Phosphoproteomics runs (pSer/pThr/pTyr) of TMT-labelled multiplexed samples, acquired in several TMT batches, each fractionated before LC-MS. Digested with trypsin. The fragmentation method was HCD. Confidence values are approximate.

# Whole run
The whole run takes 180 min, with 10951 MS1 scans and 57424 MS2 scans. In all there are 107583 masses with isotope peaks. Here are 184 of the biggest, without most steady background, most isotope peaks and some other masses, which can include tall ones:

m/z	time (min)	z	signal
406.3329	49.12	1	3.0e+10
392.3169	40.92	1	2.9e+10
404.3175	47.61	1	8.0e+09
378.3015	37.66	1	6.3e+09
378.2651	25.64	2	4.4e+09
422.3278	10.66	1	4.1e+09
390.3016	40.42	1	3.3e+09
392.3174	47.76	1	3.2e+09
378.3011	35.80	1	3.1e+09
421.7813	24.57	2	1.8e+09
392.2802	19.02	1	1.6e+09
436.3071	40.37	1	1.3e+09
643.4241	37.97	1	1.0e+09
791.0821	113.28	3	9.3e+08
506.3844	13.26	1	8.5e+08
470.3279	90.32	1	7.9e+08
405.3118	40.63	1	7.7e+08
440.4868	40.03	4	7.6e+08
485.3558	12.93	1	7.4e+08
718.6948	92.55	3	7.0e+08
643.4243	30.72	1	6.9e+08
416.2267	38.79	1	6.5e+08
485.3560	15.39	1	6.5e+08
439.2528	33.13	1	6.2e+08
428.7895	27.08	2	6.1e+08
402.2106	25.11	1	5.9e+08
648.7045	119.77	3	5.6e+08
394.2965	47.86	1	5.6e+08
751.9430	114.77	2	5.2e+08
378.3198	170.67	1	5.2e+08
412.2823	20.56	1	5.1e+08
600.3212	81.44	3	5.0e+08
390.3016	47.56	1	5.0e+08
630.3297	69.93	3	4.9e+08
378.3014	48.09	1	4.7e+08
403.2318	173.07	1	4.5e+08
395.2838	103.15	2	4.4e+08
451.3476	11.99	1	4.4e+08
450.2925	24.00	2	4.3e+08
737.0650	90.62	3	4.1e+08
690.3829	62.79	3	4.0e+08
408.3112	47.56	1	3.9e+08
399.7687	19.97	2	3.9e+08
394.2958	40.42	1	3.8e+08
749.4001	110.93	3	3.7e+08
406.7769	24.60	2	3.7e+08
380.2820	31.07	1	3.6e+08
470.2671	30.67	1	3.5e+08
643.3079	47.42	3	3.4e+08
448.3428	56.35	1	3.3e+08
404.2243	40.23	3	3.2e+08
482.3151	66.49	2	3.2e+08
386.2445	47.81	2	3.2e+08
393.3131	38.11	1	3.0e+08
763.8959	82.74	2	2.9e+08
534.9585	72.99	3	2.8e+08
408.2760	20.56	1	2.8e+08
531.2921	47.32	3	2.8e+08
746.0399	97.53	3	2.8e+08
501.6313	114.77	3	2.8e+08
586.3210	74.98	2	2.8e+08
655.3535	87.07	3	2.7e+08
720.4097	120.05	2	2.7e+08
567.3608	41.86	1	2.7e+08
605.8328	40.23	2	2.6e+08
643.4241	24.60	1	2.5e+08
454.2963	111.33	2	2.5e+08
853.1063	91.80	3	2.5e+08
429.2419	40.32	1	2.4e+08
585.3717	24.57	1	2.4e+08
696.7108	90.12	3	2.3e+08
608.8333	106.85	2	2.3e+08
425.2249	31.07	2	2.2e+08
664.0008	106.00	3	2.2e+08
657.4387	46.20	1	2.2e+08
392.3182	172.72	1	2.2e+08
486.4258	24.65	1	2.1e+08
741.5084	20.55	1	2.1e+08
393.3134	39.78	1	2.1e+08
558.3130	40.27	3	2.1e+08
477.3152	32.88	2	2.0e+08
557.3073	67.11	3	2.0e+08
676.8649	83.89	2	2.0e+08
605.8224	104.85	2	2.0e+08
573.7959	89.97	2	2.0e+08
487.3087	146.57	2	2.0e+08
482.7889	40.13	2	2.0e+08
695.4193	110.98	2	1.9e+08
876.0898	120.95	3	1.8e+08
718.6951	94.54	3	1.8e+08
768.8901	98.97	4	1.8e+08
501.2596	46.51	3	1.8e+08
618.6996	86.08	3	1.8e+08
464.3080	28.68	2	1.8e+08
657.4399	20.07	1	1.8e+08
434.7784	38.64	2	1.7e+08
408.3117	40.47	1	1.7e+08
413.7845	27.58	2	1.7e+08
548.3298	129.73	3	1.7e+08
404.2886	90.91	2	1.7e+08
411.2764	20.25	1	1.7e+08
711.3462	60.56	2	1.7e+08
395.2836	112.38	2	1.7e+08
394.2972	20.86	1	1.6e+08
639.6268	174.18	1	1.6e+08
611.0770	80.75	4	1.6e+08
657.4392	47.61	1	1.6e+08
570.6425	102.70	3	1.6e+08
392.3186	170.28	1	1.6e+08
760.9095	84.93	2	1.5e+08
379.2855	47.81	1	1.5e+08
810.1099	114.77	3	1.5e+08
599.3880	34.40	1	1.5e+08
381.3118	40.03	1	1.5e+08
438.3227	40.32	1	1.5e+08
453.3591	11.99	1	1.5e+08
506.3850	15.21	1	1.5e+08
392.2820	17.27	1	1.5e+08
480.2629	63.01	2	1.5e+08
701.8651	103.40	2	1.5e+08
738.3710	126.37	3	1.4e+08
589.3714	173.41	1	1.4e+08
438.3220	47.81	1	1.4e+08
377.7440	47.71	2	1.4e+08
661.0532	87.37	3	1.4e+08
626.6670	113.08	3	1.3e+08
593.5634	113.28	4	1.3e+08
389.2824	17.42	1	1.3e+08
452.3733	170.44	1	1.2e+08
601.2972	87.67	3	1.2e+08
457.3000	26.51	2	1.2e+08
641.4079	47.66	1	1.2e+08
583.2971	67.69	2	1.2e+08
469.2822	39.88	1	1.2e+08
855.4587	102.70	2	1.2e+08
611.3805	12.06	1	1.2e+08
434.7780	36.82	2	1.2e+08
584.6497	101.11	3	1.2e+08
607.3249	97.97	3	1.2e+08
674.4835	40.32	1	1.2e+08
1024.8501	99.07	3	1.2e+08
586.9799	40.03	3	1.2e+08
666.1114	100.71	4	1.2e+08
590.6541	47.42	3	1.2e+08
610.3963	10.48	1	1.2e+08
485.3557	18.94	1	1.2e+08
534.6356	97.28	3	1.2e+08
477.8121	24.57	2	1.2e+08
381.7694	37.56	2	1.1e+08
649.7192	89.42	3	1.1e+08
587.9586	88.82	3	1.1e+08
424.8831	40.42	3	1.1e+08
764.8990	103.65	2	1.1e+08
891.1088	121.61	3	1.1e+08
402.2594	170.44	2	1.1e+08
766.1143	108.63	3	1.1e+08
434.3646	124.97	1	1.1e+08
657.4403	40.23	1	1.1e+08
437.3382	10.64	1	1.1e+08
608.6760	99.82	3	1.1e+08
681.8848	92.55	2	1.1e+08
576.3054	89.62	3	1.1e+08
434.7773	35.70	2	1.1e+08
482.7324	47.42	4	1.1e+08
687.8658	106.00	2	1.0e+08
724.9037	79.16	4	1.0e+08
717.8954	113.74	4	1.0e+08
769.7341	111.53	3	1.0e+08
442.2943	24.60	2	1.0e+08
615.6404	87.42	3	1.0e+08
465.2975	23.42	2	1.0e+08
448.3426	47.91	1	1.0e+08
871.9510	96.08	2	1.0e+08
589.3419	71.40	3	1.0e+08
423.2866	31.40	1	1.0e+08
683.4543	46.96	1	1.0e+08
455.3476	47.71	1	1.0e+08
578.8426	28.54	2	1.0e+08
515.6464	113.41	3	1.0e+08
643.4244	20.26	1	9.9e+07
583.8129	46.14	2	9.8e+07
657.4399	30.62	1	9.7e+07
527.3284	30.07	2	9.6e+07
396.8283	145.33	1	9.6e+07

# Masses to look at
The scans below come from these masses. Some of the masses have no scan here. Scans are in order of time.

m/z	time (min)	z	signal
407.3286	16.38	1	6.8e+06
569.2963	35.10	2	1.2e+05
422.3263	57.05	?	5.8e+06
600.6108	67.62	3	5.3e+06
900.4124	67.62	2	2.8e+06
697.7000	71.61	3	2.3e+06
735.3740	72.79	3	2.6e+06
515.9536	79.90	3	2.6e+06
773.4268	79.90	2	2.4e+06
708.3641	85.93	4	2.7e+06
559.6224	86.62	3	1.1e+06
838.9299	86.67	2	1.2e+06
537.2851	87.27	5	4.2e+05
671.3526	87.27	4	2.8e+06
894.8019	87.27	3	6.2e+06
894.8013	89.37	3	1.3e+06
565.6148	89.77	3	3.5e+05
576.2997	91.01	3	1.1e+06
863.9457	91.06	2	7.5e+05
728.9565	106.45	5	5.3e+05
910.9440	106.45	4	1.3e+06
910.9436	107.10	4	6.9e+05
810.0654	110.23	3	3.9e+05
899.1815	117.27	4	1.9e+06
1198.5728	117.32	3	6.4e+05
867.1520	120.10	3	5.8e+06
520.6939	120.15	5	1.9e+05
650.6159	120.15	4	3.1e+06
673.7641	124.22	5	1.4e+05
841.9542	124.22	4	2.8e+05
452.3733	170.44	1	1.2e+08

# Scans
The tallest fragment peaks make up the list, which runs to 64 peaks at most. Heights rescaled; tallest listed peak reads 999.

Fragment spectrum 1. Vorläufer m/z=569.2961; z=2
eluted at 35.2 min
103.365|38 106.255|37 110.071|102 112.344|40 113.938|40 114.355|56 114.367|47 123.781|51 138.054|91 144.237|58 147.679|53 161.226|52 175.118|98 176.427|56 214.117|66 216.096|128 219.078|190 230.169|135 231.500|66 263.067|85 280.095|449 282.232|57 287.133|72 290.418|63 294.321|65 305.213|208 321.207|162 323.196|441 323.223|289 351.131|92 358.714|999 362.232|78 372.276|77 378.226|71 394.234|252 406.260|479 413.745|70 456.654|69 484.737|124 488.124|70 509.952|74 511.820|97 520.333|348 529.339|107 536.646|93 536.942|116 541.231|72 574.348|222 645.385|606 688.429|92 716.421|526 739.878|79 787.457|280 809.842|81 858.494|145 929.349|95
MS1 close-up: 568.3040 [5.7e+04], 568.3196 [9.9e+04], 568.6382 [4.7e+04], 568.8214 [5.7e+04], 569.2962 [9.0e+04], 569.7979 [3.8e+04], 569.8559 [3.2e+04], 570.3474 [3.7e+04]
Best candidate: [TMTpro]-TPAAAAAM[Oxidation]N
Conf.: confident
Assigned peaks:
214.12,int. AAA
216.10,y2-CH4SO
263.07,y2-NH3
280.10,y2
287.13,y3-CH4SO
305.21,whole tag
351.13,y3
406.26,b1
574.35,b3
645.39,b4
688.43,a5
716.42,b5
787.46,b6
858.49,b7

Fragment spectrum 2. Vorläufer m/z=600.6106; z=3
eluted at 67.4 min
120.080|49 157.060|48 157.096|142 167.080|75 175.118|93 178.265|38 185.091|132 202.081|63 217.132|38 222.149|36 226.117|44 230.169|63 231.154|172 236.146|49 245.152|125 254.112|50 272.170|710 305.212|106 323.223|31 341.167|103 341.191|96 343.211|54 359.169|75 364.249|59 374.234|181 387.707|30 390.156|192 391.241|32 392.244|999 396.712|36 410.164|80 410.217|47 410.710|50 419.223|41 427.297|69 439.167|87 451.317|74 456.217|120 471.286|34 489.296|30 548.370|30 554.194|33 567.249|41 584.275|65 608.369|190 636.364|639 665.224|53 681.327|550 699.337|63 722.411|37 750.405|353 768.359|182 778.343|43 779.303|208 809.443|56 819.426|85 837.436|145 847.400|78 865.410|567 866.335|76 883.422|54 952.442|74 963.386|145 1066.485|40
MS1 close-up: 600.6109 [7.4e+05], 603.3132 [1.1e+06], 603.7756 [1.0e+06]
Best candidate: [TMTpro]-SPFNSPSPQDS[Phospho]PR
Conf.: probable
Assigned peaks:
120.08,immonium F
157.10,int. SP-CO
167.08,int. SP-H2O
175.12,y1
185.09,int. SP
202.08,int. NS
226.12,int. PQ
272.17,y2
305.21,whole tag
341.17,y6-H3PO4^2
341.19,y3-H3PO4
359.17,int. PFN
364.25,a1
390.16,y6^2
392.24,b1
439.17,y3
456.22,y4-H3PO4
471.29,b2-H2O
489.30,b2
554.19,y4
584.28,y5-H3PO4
608.37,a3
636.36,b3
665.22,y5-NH3
681.33,y6-H3PO4
722.41,a4
750.41,b4
768.36,y7-H3PO4
779.30,y6
809.44,a5
819.43,b5-H2O
837.44,b5
865.41,y8-H3PO4
866.34,y7
952.44,y9-H3PO4
963.39,y8
1066.49,y10-H3PO4

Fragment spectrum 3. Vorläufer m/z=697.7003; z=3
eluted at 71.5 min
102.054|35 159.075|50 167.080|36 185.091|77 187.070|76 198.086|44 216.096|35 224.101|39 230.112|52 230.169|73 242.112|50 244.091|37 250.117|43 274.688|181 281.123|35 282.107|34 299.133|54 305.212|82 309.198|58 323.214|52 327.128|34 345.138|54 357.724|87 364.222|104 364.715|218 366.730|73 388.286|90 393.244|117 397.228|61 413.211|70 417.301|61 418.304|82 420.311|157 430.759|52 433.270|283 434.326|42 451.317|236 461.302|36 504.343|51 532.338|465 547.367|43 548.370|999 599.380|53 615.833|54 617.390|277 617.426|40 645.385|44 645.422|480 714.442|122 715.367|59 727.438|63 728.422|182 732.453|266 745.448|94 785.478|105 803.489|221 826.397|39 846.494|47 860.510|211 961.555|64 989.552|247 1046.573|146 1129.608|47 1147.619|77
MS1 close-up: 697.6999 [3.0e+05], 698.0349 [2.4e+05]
Best candidate: [TMTpro]-QVISAGEGTTQS[Phospho]PK[TMTpro]
Conf.: confident
Assigned peaks:
102.05,immonium E
159.08,int. SA
187.07,int. GE
198.09,int. SAG-H2O
216.10,int. SAG
230.11,int. TQ
244.09,int. GEG
274.69,y2^2
305.21,whole tag
309.20,y3-H3PO4^2
345.14,int. SAGE
413.21,y4-H2O^2
433.27,b1
451.32,y1
504.34,a2
532.34,b2
548.37,y2
617.39,y3-H3PO4
617.43,a3
645.42,b3
714.44,b4-H2O
715.37,y3
732.45,b4
745.45,y4-H3PO4
785.48,b5-H2O
803.49,b5
826.40,y4-NH3
846.49,y5-H3PO4
860.51,b6
961.56,a7
989.55,b7
1046.57,b8
1129.61,b9-H2O
1147.62,b9

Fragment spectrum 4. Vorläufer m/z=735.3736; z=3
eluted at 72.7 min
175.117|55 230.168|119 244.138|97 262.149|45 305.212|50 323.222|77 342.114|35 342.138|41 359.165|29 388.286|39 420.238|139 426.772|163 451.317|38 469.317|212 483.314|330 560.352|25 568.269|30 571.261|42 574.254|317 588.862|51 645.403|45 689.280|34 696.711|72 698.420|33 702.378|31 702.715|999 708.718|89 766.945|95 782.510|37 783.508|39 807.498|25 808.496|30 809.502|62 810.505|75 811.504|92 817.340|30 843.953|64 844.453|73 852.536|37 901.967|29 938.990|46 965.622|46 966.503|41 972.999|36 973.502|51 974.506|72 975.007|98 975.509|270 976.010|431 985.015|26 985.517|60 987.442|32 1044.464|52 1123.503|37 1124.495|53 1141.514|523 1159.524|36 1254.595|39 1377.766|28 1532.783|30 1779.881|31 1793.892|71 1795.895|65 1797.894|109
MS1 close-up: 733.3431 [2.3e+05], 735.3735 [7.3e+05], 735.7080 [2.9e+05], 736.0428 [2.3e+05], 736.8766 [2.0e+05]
Best candidate: [TMTpro]-DK[TMTpro]IPGGLQDSQDS[Phospho]R
Conf.: probable
Assigned peaks:
175.12,y1
244.14,y2-H3PO4
305.21,whole tag
342.11,y2
359.17,y3-H3PO4
420.24,b1
426.77,b2^2
483.31,b3^2
560.35,b5^2
568.27,int. PGGLQD
571.26,y11-H3PO4^2
574.25,y5-H3PO4
588.86,b6^2
645.40,b7^2
689.28,y6-H3PO4
702.72,parent-H3PO4^3
766.95,b9^2
817.34,y7-H3PO4
843.95,y13-H3PO4^2
844.45,y13-H3PO4^2 isotope
852.54,b2
965.62,b3
987.44,y9-H3PO4
1044.46,y10-H3PO4
1141.51,y11-H3PO4
1254.60,y12-H3PO4

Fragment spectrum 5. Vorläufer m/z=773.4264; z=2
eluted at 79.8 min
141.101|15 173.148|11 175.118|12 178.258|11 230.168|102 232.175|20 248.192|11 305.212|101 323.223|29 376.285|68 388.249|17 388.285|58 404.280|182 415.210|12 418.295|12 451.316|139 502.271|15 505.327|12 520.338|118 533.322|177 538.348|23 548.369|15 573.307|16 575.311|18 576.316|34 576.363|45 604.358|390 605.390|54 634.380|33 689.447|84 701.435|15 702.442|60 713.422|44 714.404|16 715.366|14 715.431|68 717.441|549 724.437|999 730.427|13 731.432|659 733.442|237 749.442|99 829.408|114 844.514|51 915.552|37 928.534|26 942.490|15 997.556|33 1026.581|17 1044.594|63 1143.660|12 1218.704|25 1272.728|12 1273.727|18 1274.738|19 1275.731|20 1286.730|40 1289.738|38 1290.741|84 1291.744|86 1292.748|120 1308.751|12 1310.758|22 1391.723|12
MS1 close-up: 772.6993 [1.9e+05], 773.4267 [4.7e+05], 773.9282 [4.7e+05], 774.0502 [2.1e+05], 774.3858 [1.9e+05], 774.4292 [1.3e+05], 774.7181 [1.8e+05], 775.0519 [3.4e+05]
Best candidate: [TMTpro]-VEAIPNS[Phospho]K[TMTpro]
Conf.: confident
Assigned peaks:
305.21,whole tag
376.29,a1
404.28,b1
415.21,y4^2
451.32,y1
505.33,a2
520.34,y2-H3PO4
533.32,b2
576.36,a3
604.36,b3
634.38,y3-H3PO4
689.45,a4
717.44,b4
724.44,parent-H3PO4^2
731.43,y4-H3PO4
829.41,y4
844.51,y5-H3PO4
915.55,y6-H3PO4
928.53,b6
942.49,y5
997.56,b7-H3PO4
1044.59,y7-H3PO4

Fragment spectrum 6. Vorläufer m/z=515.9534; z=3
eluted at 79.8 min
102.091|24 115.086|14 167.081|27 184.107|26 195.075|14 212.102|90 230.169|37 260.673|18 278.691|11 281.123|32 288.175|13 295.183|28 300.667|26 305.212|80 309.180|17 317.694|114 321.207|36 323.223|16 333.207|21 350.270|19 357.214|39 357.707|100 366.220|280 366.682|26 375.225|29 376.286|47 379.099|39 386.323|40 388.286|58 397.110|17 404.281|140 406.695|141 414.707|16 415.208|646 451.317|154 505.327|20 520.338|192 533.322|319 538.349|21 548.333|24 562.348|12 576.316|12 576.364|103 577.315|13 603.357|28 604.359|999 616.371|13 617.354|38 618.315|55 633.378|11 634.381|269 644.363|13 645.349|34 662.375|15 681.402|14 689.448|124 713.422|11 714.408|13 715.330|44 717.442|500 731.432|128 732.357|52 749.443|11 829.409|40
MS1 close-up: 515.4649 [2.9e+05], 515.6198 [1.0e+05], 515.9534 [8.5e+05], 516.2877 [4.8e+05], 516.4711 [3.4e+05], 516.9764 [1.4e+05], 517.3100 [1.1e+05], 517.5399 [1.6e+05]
The same neutral mass as scan 5, at another charge and at about the same time. Recurring here: scan 5's b1, b2, b3, b4, y1, y4 and y4^2.
Best candidate: [TMTpro]-VEAIPNS[Phospho]K[TMTpro]
Conf.: confident
Assigned peaks:
184.11,int. PN-CO
212.10,int. PN
260.67,y2-H3PO4^2
305.21,whole tag
317.69,y3-H3PO4^2
366.22,y4-H3PO4^2
366.68,y3^2
376.29,a1
379.10,int. PNS[Phospho]
404.28,b1
406.70,y4-NH3^2
415.21,y4^2
451.32,y1
505.33,a2
520.34,y2-H3PO4
533.32,b2
576.36,a3
604.36,b3
618.32,y2
634.38,y3-H3PO4
689.45,a4
715.33,y3-NH3
717.44,b4
731.43,y4-H3PO4
732.36,y3
829.41,y4

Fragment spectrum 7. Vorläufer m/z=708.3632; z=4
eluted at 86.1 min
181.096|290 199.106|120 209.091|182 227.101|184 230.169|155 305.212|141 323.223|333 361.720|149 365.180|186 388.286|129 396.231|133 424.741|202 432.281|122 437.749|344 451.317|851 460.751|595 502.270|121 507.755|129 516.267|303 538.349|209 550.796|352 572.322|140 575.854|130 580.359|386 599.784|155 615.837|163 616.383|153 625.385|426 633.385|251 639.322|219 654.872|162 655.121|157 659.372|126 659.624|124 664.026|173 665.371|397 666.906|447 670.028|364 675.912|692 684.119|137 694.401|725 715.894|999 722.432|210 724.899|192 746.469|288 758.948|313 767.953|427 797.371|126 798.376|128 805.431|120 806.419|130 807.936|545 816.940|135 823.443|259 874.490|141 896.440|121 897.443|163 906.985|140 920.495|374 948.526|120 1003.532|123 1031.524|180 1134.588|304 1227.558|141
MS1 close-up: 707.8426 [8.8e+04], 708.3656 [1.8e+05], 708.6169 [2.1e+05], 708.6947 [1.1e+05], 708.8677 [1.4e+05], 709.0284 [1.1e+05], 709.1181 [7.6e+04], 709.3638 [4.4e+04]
Best candidate: [TMTpro]-K[TMTpro]GS[Phospho]LSSVTPSPT[Phospho]PENEK[TMTpro]
Conf.: likely
Lower-ranked matches: [TMTpro]-K[TMTpro]GSLSS[Phospho]VTPSPT[Phospho]PENEK[TMTpro] - unlikely; [TMTpro]-K[TMTpro]GSLS[Phospho]SVTPSPT[Phospho]PENEK[TMTpro] - unlikely
The peaks do not settle the modification site.
Assigned peaks for the leading candidate:
181.10,int. TP-H2O
199.11,int. TP
209.09,int. PE-H2O
227.10,int. PE
305.21,whole tag
432.28,b3-H3PO4^2
451.32,y1
460.75,y5^2
502.27,y6-H3PO4^2
550.80,y7-H3PO4^2
572.32,b5-H2O^2
575.85,b6-H3PO4^2
580.36,y2
599.78,y7^2
615.84,b6-H2O^2
625.39,b7-H3PO4^2
665.37,b7-H2O^2
675.91,b8-H3PO4^2
694.40,y3
715.89,b8-H2O^2
724.90,b8^2
767.95,b10-H3PO4^2
805.43,y4-H2O
806.42,y4-NH3
807.94,b10-H2O^2
816.94,b10^2
823.44,y4
906.99,b12-H3PO4^2
920.50,y5
1003.53,y6-H3PO4

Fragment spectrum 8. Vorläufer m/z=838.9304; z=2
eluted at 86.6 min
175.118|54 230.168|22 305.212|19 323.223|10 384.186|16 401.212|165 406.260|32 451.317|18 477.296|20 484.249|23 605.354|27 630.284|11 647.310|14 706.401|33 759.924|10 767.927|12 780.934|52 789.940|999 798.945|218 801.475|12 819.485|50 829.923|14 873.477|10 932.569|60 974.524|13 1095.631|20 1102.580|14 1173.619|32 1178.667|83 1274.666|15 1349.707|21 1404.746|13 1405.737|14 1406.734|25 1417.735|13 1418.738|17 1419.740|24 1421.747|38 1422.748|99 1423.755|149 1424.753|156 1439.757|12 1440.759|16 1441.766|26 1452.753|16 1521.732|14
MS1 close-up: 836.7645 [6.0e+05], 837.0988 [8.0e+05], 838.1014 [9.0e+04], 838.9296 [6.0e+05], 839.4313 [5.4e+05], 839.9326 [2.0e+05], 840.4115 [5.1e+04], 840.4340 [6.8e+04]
Best candidate: [TMTpro]-TAQTLLYT[Phospho]PER
Conf.: confident
Assigned peaks:
175.12,y1
305.21,whole tag
384.19,y3-NH3
401.21,y3
406.26,b1
477.30,b2
484.25,y4-H3PO4
605.35,b3
647.31,y5-H3PO4
706.40,b4
789.94,parent-H3PO4^2
801.48,b5-H2O
819.49,b5
829.92,parent-H2O^2
873.48,y7-H3PO4
932.57,b6
974.52,y8-H3PO4
1095.63,b7
1102.58,y9-H3PO4
1173.62,y10-H3PO4
1178.67,b8-H3PO4

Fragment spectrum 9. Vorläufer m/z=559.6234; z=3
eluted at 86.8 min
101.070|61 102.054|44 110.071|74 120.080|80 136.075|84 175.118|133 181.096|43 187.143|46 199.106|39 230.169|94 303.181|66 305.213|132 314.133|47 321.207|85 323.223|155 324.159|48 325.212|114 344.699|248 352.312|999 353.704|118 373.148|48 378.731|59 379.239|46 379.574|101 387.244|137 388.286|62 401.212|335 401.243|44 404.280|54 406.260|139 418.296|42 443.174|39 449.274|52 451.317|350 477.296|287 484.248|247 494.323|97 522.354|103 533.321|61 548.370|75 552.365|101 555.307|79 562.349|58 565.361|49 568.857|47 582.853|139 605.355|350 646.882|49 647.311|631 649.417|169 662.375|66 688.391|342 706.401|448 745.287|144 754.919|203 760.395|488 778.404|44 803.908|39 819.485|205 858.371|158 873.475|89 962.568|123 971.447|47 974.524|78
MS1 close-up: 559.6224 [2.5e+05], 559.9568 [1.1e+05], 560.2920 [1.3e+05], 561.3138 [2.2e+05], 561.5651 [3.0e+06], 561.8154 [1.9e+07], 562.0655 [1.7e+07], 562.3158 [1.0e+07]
Same neutral mass as scan 8, in a different charge state and at about the same time. Shared peaks include scan 8's b1, b2, b3, b4, b5, y1 and y3.
Best candidate: [TMTpro]-TAQTLLYT[Phospho]PER
Conf.: confident
Assigned peaks:
101.07,immonium Q
102.05,immonium E
136.08,immonium Y
175.12,y1
305.21,whole tag
324.16,y5-H3PO4^2
373.15,y5^2
401.21,y3
406.26,b1
477.30,b2
484.25,y4-H3PO4
605.36,b3
647.31,y5-H3PO4
688.39,b4-H2O
706.40,b4
745.29,y5
760.40,y6-H3PO4
819.49,b5
858.37,y6
873.48,y7-H3PO4
971.45,y7
974.52,y8-H3PO4

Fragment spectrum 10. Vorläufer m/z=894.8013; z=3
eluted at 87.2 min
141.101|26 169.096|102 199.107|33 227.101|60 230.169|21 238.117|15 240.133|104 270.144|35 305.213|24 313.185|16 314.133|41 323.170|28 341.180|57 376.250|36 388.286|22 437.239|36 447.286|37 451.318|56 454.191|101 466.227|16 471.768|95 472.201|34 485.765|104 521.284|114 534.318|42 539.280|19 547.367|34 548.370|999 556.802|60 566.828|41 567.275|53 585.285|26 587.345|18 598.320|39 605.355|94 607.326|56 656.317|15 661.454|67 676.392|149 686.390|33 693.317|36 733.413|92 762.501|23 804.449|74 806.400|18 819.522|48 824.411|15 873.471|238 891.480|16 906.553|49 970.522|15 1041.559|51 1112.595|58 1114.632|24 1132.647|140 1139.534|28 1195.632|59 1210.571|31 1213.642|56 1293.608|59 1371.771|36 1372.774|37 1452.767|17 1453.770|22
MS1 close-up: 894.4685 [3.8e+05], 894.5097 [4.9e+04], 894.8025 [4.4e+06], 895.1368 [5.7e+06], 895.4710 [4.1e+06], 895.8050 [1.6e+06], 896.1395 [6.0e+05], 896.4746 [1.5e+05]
Best candidate: [TMTpro]-AASAAGAS[Phospho]PAATPAAPESGTIPK[TMTpro]
Conf.: probable
Assigned peaks:
141.10,int. PA-CO
169.10,int. PA
199.11,int. TP
227.10,int. PE
240.13,int. PAA
270.14,int. ATP
305.21,whole tag
314.13,int. PES
341.18,int. PAAT
376.25,b1
447.29,b2
451.32,y1
466.23,int. PAAPE
472.20,int. PESGT
534.32,b3
548.37,y2
566.83,y8^2
585.29,int. PESGTI
587.35,b4-H2O
605.36,b4
661.45,y3
676.39,b5
686.39,y11^2
733.41,b6
762.50,y4
804.45,b7
819.52,y5
873.47,b8-H3PO4
906.55,y6
970.52,b9-H3PO4
1041.56,b10-H3PO4
1112.60,b11-H3PO4
1114.63,y8-H2O
1132.65,y8
1139.53,b10
1210.57,b11
1213.64,b12-H3PO4
1293.61,b12-H2O
1371.77,y11
1372.77,y11 isotope
1452.77,b15-H3PO4
1453.77,b15-H3PO4 isotope

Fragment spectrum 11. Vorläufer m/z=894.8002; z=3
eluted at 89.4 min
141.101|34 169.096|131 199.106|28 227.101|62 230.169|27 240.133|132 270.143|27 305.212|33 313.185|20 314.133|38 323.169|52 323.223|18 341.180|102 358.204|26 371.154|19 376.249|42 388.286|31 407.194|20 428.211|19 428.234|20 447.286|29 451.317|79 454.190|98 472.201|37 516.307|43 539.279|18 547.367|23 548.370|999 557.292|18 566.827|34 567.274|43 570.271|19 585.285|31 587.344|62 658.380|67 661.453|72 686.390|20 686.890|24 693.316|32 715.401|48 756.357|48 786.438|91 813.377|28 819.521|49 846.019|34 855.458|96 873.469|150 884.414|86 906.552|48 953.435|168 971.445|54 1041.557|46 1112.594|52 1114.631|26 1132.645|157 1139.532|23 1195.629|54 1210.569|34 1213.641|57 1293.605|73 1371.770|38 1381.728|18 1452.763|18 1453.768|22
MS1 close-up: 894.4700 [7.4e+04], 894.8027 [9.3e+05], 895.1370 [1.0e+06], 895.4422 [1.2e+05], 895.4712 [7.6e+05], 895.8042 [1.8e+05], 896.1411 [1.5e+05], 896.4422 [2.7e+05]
The same precursor as scan 10, but 2 min later. A modification may sit on another residue here, which would move the fragments between the two sites. Recurring here: that scan's y2, y3, y5, y6, y8, y8^2, y11 and y11^2.
Best candidate: [TMTpro]-AAS[Phospho]AAGASPAATPAAPESGTIPK[TMTpro]
Conf.: confident
Assigned peaks:
141.10,int. PA-CO
169.10,int. PA
199.11,int. TP
227.10,int. PE
240.13,int. PAA
270.14,int. ATP
305.21,whole tag
314.13,int. PES
341.18,int. PAAT
371.15,int. PESG
376.25,b1
447.29,b2
451.32,y1
472.20,int. PESGT
516.31,b3-H3PO4
548.37,y2
566.83,y8^2
585.29,int. PESGTI
587.34,b4-H3PO4
658.38,b5-H3PO4
661.45,y3
686.39,y11^2
686.89,y11^2 isotope
715.40,b6-H3PO4
756.36,b5
786.44,b7-H3PO4
813.38,b6
819.52,y5
873.47,b8-H3PO4
884.41,b7
906.55,y6
953.44,b8-H2O
971.45,b8
1041.56,b10-H3PO4
1112.59,b11-H3PO4
1114.63,y8-H2O
1132.65,y8
1139.53,b10
1210.57,b11
1213.64,b12-H3PO4
1293.61,b12-H2O
1371.77,y11
1381.73,b14-H3PO4
1452.76,b15-H3PO4
1453.77,b15-H3PO4 isotope

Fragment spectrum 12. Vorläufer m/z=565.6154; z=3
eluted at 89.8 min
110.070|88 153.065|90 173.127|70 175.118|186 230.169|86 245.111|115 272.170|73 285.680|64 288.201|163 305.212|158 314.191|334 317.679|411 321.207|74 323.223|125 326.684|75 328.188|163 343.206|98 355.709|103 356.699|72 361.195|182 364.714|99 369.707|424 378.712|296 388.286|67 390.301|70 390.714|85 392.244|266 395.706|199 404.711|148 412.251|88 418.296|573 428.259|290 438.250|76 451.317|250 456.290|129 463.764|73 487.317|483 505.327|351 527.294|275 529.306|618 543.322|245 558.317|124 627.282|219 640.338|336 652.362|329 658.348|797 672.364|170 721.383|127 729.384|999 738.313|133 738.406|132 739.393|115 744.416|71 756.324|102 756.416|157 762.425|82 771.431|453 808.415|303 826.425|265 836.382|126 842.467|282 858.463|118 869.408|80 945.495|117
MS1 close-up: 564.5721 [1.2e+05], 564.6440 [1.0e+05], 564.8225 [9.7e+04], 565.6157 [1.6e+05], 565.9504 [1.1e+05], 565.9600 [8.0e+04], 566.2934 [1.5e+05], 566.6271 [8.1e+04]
Best candidate: [TMTpro]-LSM[Oxidation]SSLETAS[Phospho]LR
Conf.: probable
Lower-ranked matches: [TMTpro]-LSM[Oxidation]SSIETAS[Phospho]LR - unlikely
The sequence fits with Ile and with Leu.
Assigned peaks for the leading candidate:
175.12,y1
288.20,y2
305.21,whole tag
390.30,a1
418.30,b1
428.26,y4-H3PO4
487.32,b2-H2O
505.33,b2
529.31,y5-H3PO4
627.28,y5
652.36,b3
658.35,y6-H3PO4
721.38,b4-H2O
738.31,y6-H2O
739.39,b4
756.32,y6
762.43,b5-CH4SO
771.43,y7-H3PO4
808.42,b5-H2O
826.43,b5
858.46,y8-H3PO4
869.41,y7
945.50,y9-H3PO4

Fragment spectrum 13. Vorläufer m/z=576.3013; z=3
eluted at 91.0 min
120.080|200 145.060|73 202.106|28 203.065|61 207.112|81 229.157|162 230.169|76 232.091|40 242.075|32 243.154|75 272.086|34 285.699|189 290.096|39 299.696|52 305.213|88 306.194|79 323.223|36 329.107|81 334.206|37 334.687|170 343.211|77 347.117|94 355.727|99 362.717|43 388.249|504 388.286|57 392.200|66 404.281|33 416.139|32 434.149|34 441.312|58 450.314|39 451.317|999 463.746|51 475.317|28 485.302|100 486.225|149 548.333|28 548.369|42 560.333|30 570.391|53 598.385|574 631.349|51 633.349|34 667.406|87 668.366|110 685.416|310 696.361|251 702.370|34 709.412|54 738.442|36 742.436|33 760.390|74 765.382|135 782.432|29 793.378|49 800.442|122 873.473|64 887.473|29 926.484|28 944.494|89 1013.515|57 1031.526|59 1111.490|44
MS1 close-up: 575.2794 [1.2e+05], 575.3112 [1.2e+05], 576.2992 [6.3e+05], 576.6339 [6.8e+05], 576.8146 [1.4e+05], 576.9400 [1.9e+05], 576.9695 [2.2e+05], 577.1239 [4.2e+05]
Best candidate: [TMTpro]-T[Phospho]PLSGSDSFK[TMTpro]
Conf.: confident
Assigned peaks:
120.08,immonium F
145.06,int. SG
203.07,int. SD
232.09,int. SGS
272.09,int. SDS-H2O
290.10,int. SDS
299.70,y2^2
305.21,whole tag
334.21,y3-H2O^2
343.21,y3^2
347.12,int. SGSD
451.32,y1
463.75,y6-H2O^2
485.30,b2-H3PO4
486.23,b1
598.39,y2
667.41,y3-H2O
668.37,a3
685.42,y3
696.36,b3
742.44,b5-H3PO4
765.38,b4-H2O
782.43,y4-H2O
800.44,y4
887.47,y5
926.48,y6-H2O
944.49,y6
1013.52,y7-H2O
1031.53,y7
1111.49,b8-H2O

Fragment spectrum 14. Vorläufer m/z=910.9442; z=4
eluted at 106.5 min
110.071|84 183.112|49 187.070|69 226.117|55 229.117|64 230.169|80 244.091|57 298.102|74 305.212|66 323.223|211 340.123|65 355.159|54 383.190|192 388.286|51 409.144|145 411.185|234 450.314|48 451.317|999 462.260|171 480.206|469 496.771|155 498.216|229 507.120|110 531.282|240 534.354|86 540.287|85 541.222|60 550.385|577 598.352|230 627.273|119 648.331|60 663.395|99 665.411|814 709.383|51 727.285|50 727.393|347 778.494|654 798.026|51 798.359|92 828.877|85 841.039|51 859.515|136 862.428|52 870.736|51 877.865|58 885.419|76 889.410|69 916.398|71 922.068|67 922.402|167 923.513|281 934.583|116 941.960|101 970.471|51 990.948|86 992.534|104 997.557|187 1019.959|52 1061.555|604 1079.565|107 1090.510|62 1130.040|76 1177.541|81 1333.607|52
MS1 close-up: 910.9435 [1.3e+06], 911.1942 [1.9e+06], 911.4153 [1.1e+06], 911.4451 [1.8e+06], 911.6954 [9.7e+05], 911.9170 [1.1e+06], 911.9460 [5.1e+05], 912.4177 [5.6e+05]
Best candidate: [TMTpro]-DSHS[Phospho]PEGSTATYHLLGPQEEGEGVLDVK[TMTpro]
Conf.: likely
Lower-ranked matches: [TMTpro]-DS[Phospho]HSPEGSTATYHLLGPQEEGEGVLDVK[TMTpro] - unlikely
The peaks do not settle the modification site.
Assigned peaks for the leading candidate:
110.07,immonium H
244.09,int. GEG
305.21,whole tag
355.16,int. PQE
451.32,y1
541.22,int. PQEEG
550.39,y2
665.41,y3
778.49,y4
798.03,b19^3
798.36,b19^3 isotope
828.88,b13-H3PO4^2
841.04,b20^3
877.87,b13^2
885.42,b14-H3PO4^2
922.07,b23^3
922.40,b23^3 isotope
934.58,y6
941.96,b15-H3PO4^2
970.47,b16-H3PO4^2
990.95,b15^2
1333.61,b23-H3PO4^2

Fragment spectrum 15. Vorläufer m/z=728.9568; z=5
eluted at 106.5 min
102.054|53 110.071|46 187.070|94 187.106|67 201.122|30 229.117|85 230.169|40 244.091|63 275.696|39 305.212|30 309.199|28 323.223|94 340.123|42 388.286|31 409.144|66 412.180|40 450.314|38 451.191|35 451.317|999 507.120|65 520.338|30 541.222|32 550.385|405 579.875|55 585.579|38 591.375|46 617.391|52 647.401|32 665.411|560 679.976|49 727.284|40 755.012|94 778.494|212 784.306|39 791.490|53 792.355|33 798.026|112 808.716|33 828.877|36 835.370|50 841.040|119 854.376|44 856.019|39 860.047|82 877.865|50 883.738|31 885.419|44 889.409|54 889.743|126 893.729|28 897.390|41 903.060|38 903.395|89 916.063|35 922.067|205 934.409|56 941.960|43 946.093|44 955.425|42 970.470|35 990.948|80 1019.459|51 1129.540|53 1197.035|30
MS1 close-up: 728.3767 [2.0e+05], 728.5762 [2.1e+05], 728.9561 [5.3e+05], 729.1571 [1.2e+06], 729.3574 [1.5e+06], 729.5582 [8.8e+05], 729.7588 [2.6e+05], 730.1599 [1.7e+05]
Best candidate: [TMTpro]-DSHS[Phospho]PEGSTATYHLLGPQEEGEGVLDVK[TMTpro]
Conf.: likely
Lower-ranked matches: [TMTpro]-DSHSPEGS[Phospho]TATYHLLGPQEEGEGVLDVK[TMTpro] - unlikely; [TMTpro]-DS[Phospho]HSPEGSTATYHLLGPQEEGEGVLDVK[TMTpro] - unlikely; [TMTpro]-DSHSPEGSTAT[Phospho]YHLLGPQEEGEGVLDVK[TMTpro] - unlikely
The peaks do not settle the modification site.
Assigned peaks for the leading candidate:
102.05,immonium E
110.07,immonium H
187.07,int. EG
201.12,int. LD-CO
229.12,int. LD
244.09,int. GEG
275.70,y2^2
305.21,whole tag
412.18,int. GPQE
451.32,y1
541.22,int. PQEEG
550.39,y2
585.58,b13^3
647.40,y3-H2O
665.41,y3
679.98,b16^3
755.01,b18^3
778.49,y4
798.03,b19^3
828.88,b13-H3PO4^2
841.04,b20^3
860.05,b21^3
877.87,b13^2
885.42,b14-H3PO4^2
903.06,b22^3
903.40,b22^3 isotope
922.07,b23^3
934.41,b14^2
941.96,b15-H3PO4^2
970.47,b16-H3PO4^2
990.95,b15^2
1019.46,b16^2

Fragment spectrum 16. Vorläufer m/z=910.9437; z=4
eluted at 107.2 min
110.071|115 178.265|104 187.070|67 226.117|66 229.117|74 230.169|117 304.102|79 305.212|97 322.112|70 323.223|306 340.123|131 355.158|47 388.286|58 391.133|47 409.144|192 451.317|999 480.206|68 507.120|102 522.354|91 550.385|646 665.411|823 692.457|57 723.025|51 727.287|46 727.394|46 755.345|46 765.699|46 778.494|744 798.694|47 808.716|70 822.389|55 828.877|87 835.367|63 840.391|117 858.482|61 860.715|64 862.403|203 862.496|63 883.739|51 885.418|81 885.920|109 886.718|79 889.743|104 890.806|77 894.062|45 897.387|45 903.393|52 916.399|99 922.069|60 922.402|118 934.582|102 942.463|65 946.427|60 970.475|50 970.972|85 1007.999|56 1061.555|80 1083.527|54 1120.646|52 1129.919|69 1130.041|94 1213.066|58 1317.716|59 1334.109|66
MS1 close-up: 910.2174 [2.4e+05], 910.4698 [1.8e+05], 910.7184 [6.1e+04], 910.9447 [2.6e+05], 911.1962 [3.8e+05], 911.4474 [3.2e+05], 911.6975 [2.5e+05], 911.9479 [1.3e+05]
Best candidate: [TMTpro]-DSHS[Phospho]PEGSTATYHLLGPQEEGEGVLDVK[TMTpro]
Conf.: likely
Lower-ranked matches: [TMTpro]-DS[Phospho]HSPEGSTATYHLLGPQEEGEGVLDVK[TMTpro] - unlikely
The peaks do not settle the modification site.
Assigned peaks for the leading candidate:
110.07,immonium H
187.07,int. EG
226.12,int. PQ
229.12,int. LD
305.21,whole tag
355.16,int. PQE
451.32,y1
550.39,y2
665.41,y3
778.49,y4
828.88,b13-H3PO4^2
885.42,b14-H3PO4^2
885.92,b14-H3PO4^2 isotope
922.07,b23^3
922.40,b23^3 isotope
934.58,y6
970.48,b16-H3PO4^2
970.97,b16-H3PO4^2 isotope
1120.65,y8

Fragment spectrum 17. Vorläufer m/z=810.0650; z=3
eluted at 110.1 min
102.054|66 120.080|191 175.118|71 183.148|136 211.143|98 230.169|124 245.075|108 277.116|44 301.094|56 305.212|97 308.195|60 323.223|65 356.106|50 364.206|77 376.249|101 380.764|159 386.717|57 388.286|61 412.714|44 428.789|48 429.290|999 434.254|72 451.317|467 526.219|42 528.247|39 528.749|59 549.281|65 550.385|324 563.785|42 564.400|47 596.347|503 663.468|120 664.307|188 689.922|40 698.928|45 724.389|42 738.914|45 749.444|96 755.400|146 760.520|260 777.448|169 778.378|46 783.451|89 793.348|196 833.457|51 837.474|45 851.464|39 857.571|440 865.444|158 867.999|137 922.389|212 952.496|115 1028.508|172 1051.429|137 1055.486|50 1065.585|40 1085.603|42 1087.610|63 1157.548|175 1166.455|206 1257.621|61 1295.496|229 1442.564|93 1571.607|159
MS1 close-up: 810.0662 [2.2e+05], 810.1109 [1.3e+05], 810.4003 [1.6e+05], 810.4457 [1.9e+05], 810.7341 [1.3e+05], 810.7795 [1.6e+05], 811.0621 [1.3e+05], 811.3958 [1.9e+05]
Best candidate: [TMTpro]-EDDEEEDEFEPPIVK[TMTpro]
Conf.: confident
Assigned peaks:
102.05,immonium E
120.08,immonium F
183.15,int. PI-CO
211.14,int. PI
245.08,int. DE
277.12,int. EF
305.21,whole tag
308.20,int. PPI
380.76,y4^2
429.29,y5^2
434.25,b1
451.32,y1
549.28,b2
550.39,y2
663.47,y3
664.31,b3
760.52,y4
793.35,b4
857.57,y5
922.39,b5
1051.43,b6
1166.46,b7
1295.50,b8
1442.56,b9
1571.61,b10

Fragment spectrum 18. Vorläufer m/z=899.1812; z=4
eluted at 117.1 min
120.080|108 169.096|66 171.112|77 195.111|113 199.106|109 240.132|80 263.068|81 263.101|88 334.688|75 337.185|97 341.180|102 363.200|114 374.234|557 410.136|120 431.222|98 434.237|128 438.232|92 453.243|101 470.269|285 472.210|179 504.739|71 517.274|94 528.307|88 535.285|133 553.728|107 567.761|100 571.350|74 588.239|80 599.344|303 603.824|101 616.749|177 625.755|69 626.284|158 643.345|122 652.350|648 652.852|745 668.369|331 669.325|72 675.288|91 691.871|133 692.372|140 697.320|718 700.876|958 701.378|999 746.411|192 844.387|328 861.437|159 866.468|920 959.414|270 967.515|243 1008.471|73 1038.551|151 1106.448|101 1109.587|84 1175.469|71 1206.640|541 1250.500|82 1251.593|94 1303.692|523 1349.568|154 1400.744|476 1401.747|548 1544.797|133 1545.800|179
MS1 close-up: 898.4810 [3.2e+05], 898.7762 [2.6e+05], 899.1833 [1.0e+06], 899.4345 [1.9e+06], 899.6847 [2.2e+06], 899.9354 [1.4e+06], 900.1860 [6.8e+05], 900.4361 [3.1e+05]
Best candidate: [TMTpro]-S[Phospho]PGAFDM[Oxidation]SGVGGSLAESVGSPPPAATPTPTPPTR
Conf.: confident
Assigned peaks:
120.08,immonium F
169.10,int. PA
171.11,int. TP-CO
195.11,int. PP
199.11,int. TP
240.13,int. PAA
263.07,int. DM[Oxidation]
263.10,int. FD
334.69,y6^2
337.19,int. PPAA
341.18,int. VGSP
363.20,int. PPPA
410.14,int. FDM[Oxidation]
434.24,int. PPPAA
438.23,int. PPAAT
453.24,y4-NH3
470.27,y4
472.21,b1
528.31,b3-H3PO4
535.29,int. PPPAAT
599.34,b4-H3PO4
603.82,y12^2
626.28,b3
643.35,y13-H2O^2
652.35,y13^2
652.85,y13^2 isotope
668.37,y6
669.33,a4
691.87,y14-H2O^2
692.37,y14-H2O^2 isotope
697.32,b4
700.88,y14^2
701.38,y14^2 isotope
746.41,b5-H3PO4
844.39,b5
861.44,b6-H3PO4
866.47,y8
959.41,b6
967.52,y9
1008.47,b7-H3PO4
1038.55,y10
1106.45,b7
1109.59,y11
1175.47,b8-H2O
1206.64,y12
1250.50,b9
1251.59,b10-H3PO4
1303.69,y13
1349.57,b10
1400.74,y14
1401.75,y14 isotope
1544.80,y16
1545.80,y16 isotope

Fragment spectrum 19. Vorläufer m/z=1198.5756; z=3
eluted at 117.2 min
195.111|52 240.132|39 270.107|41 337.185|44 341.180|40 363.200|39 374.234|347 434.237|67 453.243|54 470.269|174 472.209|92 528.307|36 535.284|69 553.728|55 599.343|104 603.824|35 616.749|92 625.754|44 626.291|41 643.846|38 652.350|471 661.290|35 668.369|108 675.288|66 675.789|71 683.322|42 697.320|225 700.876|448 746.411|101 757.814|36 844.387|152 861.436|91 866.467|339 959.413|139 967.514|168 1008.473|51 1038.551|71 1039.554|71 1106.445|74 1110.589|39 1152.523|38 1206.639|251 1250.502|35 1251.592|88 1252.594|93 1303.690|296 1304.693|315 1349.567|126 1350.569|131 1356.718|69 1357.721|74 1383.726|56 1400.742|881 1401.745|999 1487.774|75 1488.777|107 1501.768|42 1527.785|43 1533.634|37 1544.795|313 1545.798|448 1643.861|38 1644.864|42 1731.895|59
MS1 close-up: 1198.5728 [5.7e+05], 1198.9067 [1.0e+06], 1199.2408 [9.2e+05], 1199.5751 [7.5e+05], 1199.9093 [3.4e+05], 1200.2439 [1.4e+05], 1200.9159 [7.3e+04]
Same neutral mass as scan 18, at another charge and at about the same time. Recurring here: scan 18's y10, y12, y12^2, y13, y13^2, y14, y14^2 and y16.
Best candidate: [TMTpro]-S[Phospho]PGAFDM[Oxidation]SGVGGSLAESVGSPPPAATPTPTPPTR
Conf.: confident
Assigned peaks:
195.11,int. PP
240.13,int. PAA
337.19,int. PPAA
341.18,int. VGSP
363.20,int. PPPA
434.24,int. PPPAA
453.24,y4-NH3
470.27,y4
472.21,b1
528.31,b3-H3PO4
535.28,int. PPPAAT
599.34,b4-H3PO4
603.82,y12^2
652.35,y13^2
668.37,y6
697.32,b4
700.88,y14^2
746.41,b5-H3PO4
844.39,b5
861.44,b6-H3PO4
866.47,y8
959.41,b6
967.51,y9
1008.47,b7-H3PO4
1038.55,y10
1039.55,y10 isotope
1106.45,b7
1152.52,b9-H3PO4
1206.64,y12
1250.50,b9
1251.59,b10-H3PO4
1252.59,b10-H3PO4 isotope
1303.69,y13
1304.69,y13 isotope
1349.57,b10
1350.57,b10 isotope
1383.73,y14-NH3
1400.74,y14
1401.75,y14 isotope
1487.77,y15
1488.78,y15 isotope
1544.80,y16
1545.80,y16 isotope
1643.86,y17
1644.86,y17 isotope

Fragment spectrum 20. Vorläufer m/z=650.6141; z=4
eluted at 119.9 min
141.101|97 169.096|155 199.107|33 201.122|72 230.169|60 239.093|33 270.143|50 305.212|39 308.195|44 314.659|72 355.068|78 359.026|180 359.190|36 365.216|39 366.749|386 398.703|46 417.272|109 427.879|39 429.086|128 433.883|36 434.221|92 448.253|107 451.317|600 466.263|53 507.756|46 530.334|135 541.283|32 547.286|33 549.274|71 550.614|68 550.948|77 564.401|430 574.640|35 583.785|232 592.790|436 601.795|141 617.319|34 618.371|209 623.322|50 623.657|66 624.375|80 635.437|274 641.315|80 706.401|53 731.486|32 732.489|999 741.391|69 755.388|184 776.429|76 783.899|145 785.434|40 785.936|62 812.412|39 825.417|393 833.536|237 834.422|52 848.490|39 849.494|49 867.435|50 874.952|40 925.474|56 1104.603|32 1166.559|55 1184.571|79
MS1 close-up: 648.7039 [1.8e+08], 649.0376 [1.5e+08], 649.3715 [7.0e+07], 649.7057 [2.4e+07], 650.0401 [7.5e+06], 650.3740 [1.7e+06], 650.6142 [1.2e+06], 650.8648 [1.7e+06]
Best candidate: [TMTpro]-RS[Phospho]PAAFTSPPIGTVTPALK[TMTpro]
Conf.: confident
Assigned peaks:
141.10,int. PA-CO
169.10,int. PA
199.11,int. TP
201.12,int. TV
270.14,int. TPA
305.21,whole tag
308.20,int. PPI
314.66,b2^2
359.19,int. GTVT
365.22,int. PPIG
366.75,y4^2
398.70,b4^2
417.27,y5^2
434.22,b5^2
451.32,y1
466.26,int. PPIGT
507.76,b6^2
530.33,b2-H3PO4
549.27,b7-H2O^2
564.40,y2
592.79,b8-H2O^2
601.80,b8^2
635.44,y3
641.32,b9-H2O^2
706.40,b11-H3PO4^2
732.49,y4
755.39,b11^2
783.90,b12^2
785.43,b13-H3PO4^2
785.94,b13-H3PO4^2 isotope
825.42,b13-H2O^2
833.54,y5
834.42,b13^2
867.44,b5
874.95,b14-H2O^2
925.47,b15-H2O^2
1104.60,b8-H3PO4
1184.57,b8-H2O

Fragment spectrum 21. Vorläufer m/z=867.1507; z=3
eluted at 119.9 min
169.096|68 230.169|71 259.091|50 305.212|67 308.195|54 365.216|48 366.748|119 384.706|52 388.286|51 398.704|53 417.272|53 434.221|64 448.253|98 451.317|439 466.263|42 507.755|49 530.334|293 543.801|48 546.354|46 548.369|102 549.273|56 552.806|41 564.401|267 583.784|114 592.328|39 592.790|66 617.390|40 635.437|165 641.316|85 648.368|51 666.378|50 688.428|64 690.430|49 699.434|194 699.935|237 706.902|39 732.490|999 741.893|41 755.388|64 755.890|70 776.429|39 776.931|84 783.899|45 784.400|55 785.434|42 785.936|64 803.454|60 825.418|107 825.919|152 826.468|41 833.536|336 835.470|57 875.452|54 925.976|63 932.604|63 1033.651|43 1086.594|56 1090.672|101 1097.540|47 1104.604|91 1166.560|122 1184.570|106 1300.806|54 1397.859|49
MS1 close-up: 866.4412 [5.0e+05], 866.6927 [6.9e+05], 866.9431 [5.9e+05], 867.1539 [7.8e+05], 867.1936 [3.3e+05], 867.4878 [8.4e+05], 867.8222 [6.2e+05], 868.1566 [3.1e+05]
Same neutral mass as scan 20, in a different charge state and at about the same time. The peaks in common include scan 20's b12^2, y1, y2, y3, y4, y4^2, y5 and y5^2.
Best candidate: [TMTpro]-RS[Phospho]PAAFTSPPIGTVTPALK[TMTpro]
Conf.: confident
Assigned peaks:
169.10,int. PA
305.21,whole tag
308.20,int. PPI
365.22,int. PPIG
366.75,y4^2
398.70,b4^2
417.27,y5^2
434.22,b5^2
451.32,y1
466.26,int. PPIGT
507.76,b6^2
530.33,b2-H3PO4
549.27,b7-H2O^2
552.81,b8-H3PO4^2
564.40,y2
592.79,b8-H2O^2
635.44,y3
641.32,b9-H2O^2
690.43,y11-H2O^2
699.43,y11^2
699.94,y11^2 isotope
732.49,y4
755.39,b11^2
755.89,b11^2 isotope
783.90,b12^2
784.40,b12^2 isotope
785.43,b13-H3PO4^2
785.94,b13-H3PO4^2 isotope
825.42,b13-H2O^2
825.92,b13-H2O^2 isotope
833.54,y5
932.60,y6
1033.65,y7
1090.67,y8
1097.54,b7-H2O
1104.60,b8-H3PO4
1184.57,b8-H2O
1300.81,y10
1397.86,y11

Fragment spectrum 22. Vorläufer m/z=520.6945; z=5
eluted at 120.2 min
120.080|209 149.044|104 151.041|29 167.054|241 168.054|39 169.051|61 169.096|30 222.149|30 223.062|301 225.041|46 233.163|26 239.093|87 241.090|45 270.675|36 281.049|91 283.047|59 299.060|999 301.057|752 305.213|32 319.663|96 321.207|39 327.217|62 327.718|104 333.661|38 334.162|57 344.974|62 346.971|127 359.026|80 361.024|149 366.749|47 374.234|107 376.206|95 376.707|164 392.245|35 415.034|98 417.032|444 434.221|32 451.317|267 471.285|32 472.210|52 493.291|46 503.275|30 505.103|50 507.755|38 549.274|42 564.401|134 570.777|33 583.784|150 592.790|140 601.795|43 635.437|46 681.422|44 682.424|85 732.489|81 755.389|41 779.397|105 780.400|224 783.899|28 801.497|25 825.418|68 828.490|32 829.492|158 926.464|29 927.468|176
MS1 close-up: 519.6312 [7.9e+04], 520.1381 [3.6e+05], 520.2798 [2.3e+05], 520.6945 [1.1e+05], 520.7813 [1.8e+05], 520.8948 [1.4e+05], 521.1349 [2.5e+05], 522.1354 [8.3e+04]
Best candidate: [TMTpro]-RSPAAFTS[Phospho]PPIGTVTPALK[TMTpro]
Conf.: possible
Lower-ranked matches: [TMTpro]-RS[Phospho]PAAFTSPPIGTVTPALK[TMTpro] - unlikely; [TMTpro]-RSPAAFT[Phospho]SPPIGTVTPALK[TMTpro] - unlikely
The peaks do not settle the modification site.
Assigned peaks for the leading candidate:
120.08,immonium F
305.21,whole tag
366.75,y4^2
451.32,y1
564.40,y2
592.79,b8-H2O^2
601.80,b8^2
635.44,y3
732.49,y4
755.39,b11^2
783.90,b12^2
825.42,b13-H2O^2

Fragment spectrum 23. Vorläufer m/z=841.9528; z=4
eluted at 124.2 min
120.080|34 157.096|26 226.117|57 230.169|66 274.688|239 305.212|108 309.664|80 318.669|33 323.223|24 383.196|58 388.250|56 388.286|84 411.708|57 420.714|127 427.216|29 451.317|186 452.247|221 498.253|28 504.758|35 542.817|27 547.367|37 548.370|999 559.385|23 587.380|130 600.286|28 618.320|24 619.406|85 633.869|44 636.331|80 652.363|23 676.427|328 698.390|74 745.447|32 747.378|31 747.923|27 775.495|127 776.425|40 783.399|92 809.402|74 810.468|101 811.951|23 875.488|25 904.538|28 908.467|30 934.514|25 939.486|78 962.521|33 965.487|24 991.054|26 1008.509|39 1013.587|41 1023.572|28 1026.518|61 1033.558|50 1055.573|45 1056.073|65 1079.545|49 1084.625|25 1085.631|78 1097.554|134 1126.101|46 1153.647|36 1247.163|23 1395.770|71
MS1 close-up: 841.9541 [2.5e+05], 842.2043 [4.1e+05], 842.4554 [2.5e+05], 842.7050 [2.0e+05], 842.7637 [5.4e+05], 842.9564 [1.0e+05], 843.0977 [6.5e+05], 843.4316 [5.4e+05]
Best candidate: [TMTpro]-M[Oxidation]PSFGVSAPGK[TMTpro]PSLEAS[Phospho]LEVGAPK[TMTpro]
Conf.: confident
Assigned peaks:
120.08,immonium F
157.10,int. GV
226.12,int. APG
274.69,y2^2
305.21,whole tag
388.25,y5^2
427.22,int. PSLE
451.32,y1
452.25,b1
498.25,int. PSLEA
548.37,y2
587.38,int. PGK[TMTpro]
618.32,b3-H2O
619.41,y3
636.33,b3
676.43,y4
775.50,y5
776.43,b5-CH4SO
783.40,b4
875.49,b6-CH4SO
904.54,y6
934.51,b13^2
939.49,b6
962.52,b7-CH4SO
991.05,b14^2
1008.51,b7-H2O
1026.52,b7
1033.56,b8-CH4SO
1055.57,b15^2
1056.07,b15^2 isotope
1079.55,b8-H2O
1085.63,y16-H3PO4^2
1097.55,b8
1126.10,y16-NH3^2

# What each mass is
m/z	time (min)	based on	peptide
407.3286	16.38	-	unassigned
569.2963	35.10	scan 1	[TMTpro]-TPAAAAAM[Oxidation]N
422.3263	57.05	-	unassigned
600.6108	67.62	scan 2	[TMTpro]-SPFNSPSPQDS[Phospho]PR
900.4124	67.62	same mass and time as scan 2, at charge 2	[TMTpro]-SPFNSPSPQDS[Phospho]PR
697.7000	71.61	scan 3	[TMTpro]-QVISAGEGTTQS[Phospho]PK[TMTpro]
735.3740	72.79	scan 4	[TMTpro]-DK[TMTpro]IPGGLQDSQDS[Phospho]R
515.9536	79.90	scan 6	[TMTpro]-VEAIPNS[Phospho]K[TMTpro]
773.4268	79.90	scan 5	[TMTpro]-VEAIPNS[Phospho]K[TMTpro]
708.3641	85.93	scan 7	[TMTpro]-K[TMTpro]GS[Phospho]LSSVTPSPT[Phospho]PENEK[TMTpro] (site uncertain)
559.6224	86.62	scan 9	[TMTpro]-TAQTLLYT[Phospho]PER
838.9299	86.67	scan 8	[TMTpro]-TAQTLLYT[Phospho]PER
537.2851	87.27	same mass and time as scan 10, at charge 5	[TMTpro]-AASAAGAS[Phospho]PAATPAAPESGTIPK[TMTpro]
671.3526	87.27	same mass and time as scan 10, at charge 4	[TMTpro]-AASAAGAS[Phospho]PAATPAAPESGTIPK[TMTpro]
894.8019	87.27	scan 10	[TMTpro]-AASAAGAS[Phospho]PAATPAAPESGTIPK[TMTpro]
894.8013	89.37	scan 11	[TMTpro]-AAS[Phospho]AAGASPAATPAAPESGTIPK[TMTpro]
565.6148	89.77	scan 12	[TMTpro]-LSM[Oxidation]SSLETAS[Phospho]LR
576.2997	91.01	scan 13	[TMTpro]-T[Phospho]PLSGSDSFK[TMTpro]
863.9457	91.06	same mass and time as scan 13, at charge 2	[TMTpro]-T[Phospho]PLSGSDSFK[TMTpro]
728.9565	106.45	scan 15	[TMTpro]-DSHS[Phospho]PEGSTATYHLLGPQEEGEGVLDVK[TMTpro] (site uncertain)
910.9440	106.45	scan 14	[TMTpro]-DSHS[Phospho]PEGSTATYHLLGPQEEGEGVLDVK[TMTpro] (uncertain)
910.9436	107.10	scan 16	[TMTpro]-DSHS[Phospho]PEGSTATYHLLGPQEEGEGVLDVK[TMTpro] (uncertain)
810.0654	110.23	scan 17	[TMTpro]-EDDEEEDEFEPPIVK[TMTpro]
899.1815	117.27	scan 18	[TMTpro]-S[Phospho]PGAFDM[Oxidation]SGVGGSLAESVGSPPPAATPTPTPPTR
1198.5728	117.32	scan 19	[TMTpro]-S[Phospho]PGAFDM[Oxidation]SGVGGSLAESVGSPPPAATPTPTPPTR
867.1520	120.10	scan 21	[TMTpro]-RS[Phospho]PAAFTSPPIGTVTPALK[TMTpro]
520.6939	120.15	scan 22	[TMTpro]-RSPAAFTS[Phospho]PPIGTVTPALK[TMTpro] (only a guess)
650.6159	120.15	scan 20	[TMTpro]-RS[Phospho]PAAFTSPPIGTVTPALK[TMTpro]
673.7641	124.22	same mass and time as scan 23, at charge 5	[TMTpro]-M[Oxidation]PSFGVSAPGK[TMTpro]PSLEAS[Phospho]LEVGAPK[TMTpro]
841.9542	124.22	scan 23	[TMTpro]-M[Oxidation]PSFGVSAPGK[TMTpro]PSLEAS[Phospho]LEVGAPK[TMTpro]
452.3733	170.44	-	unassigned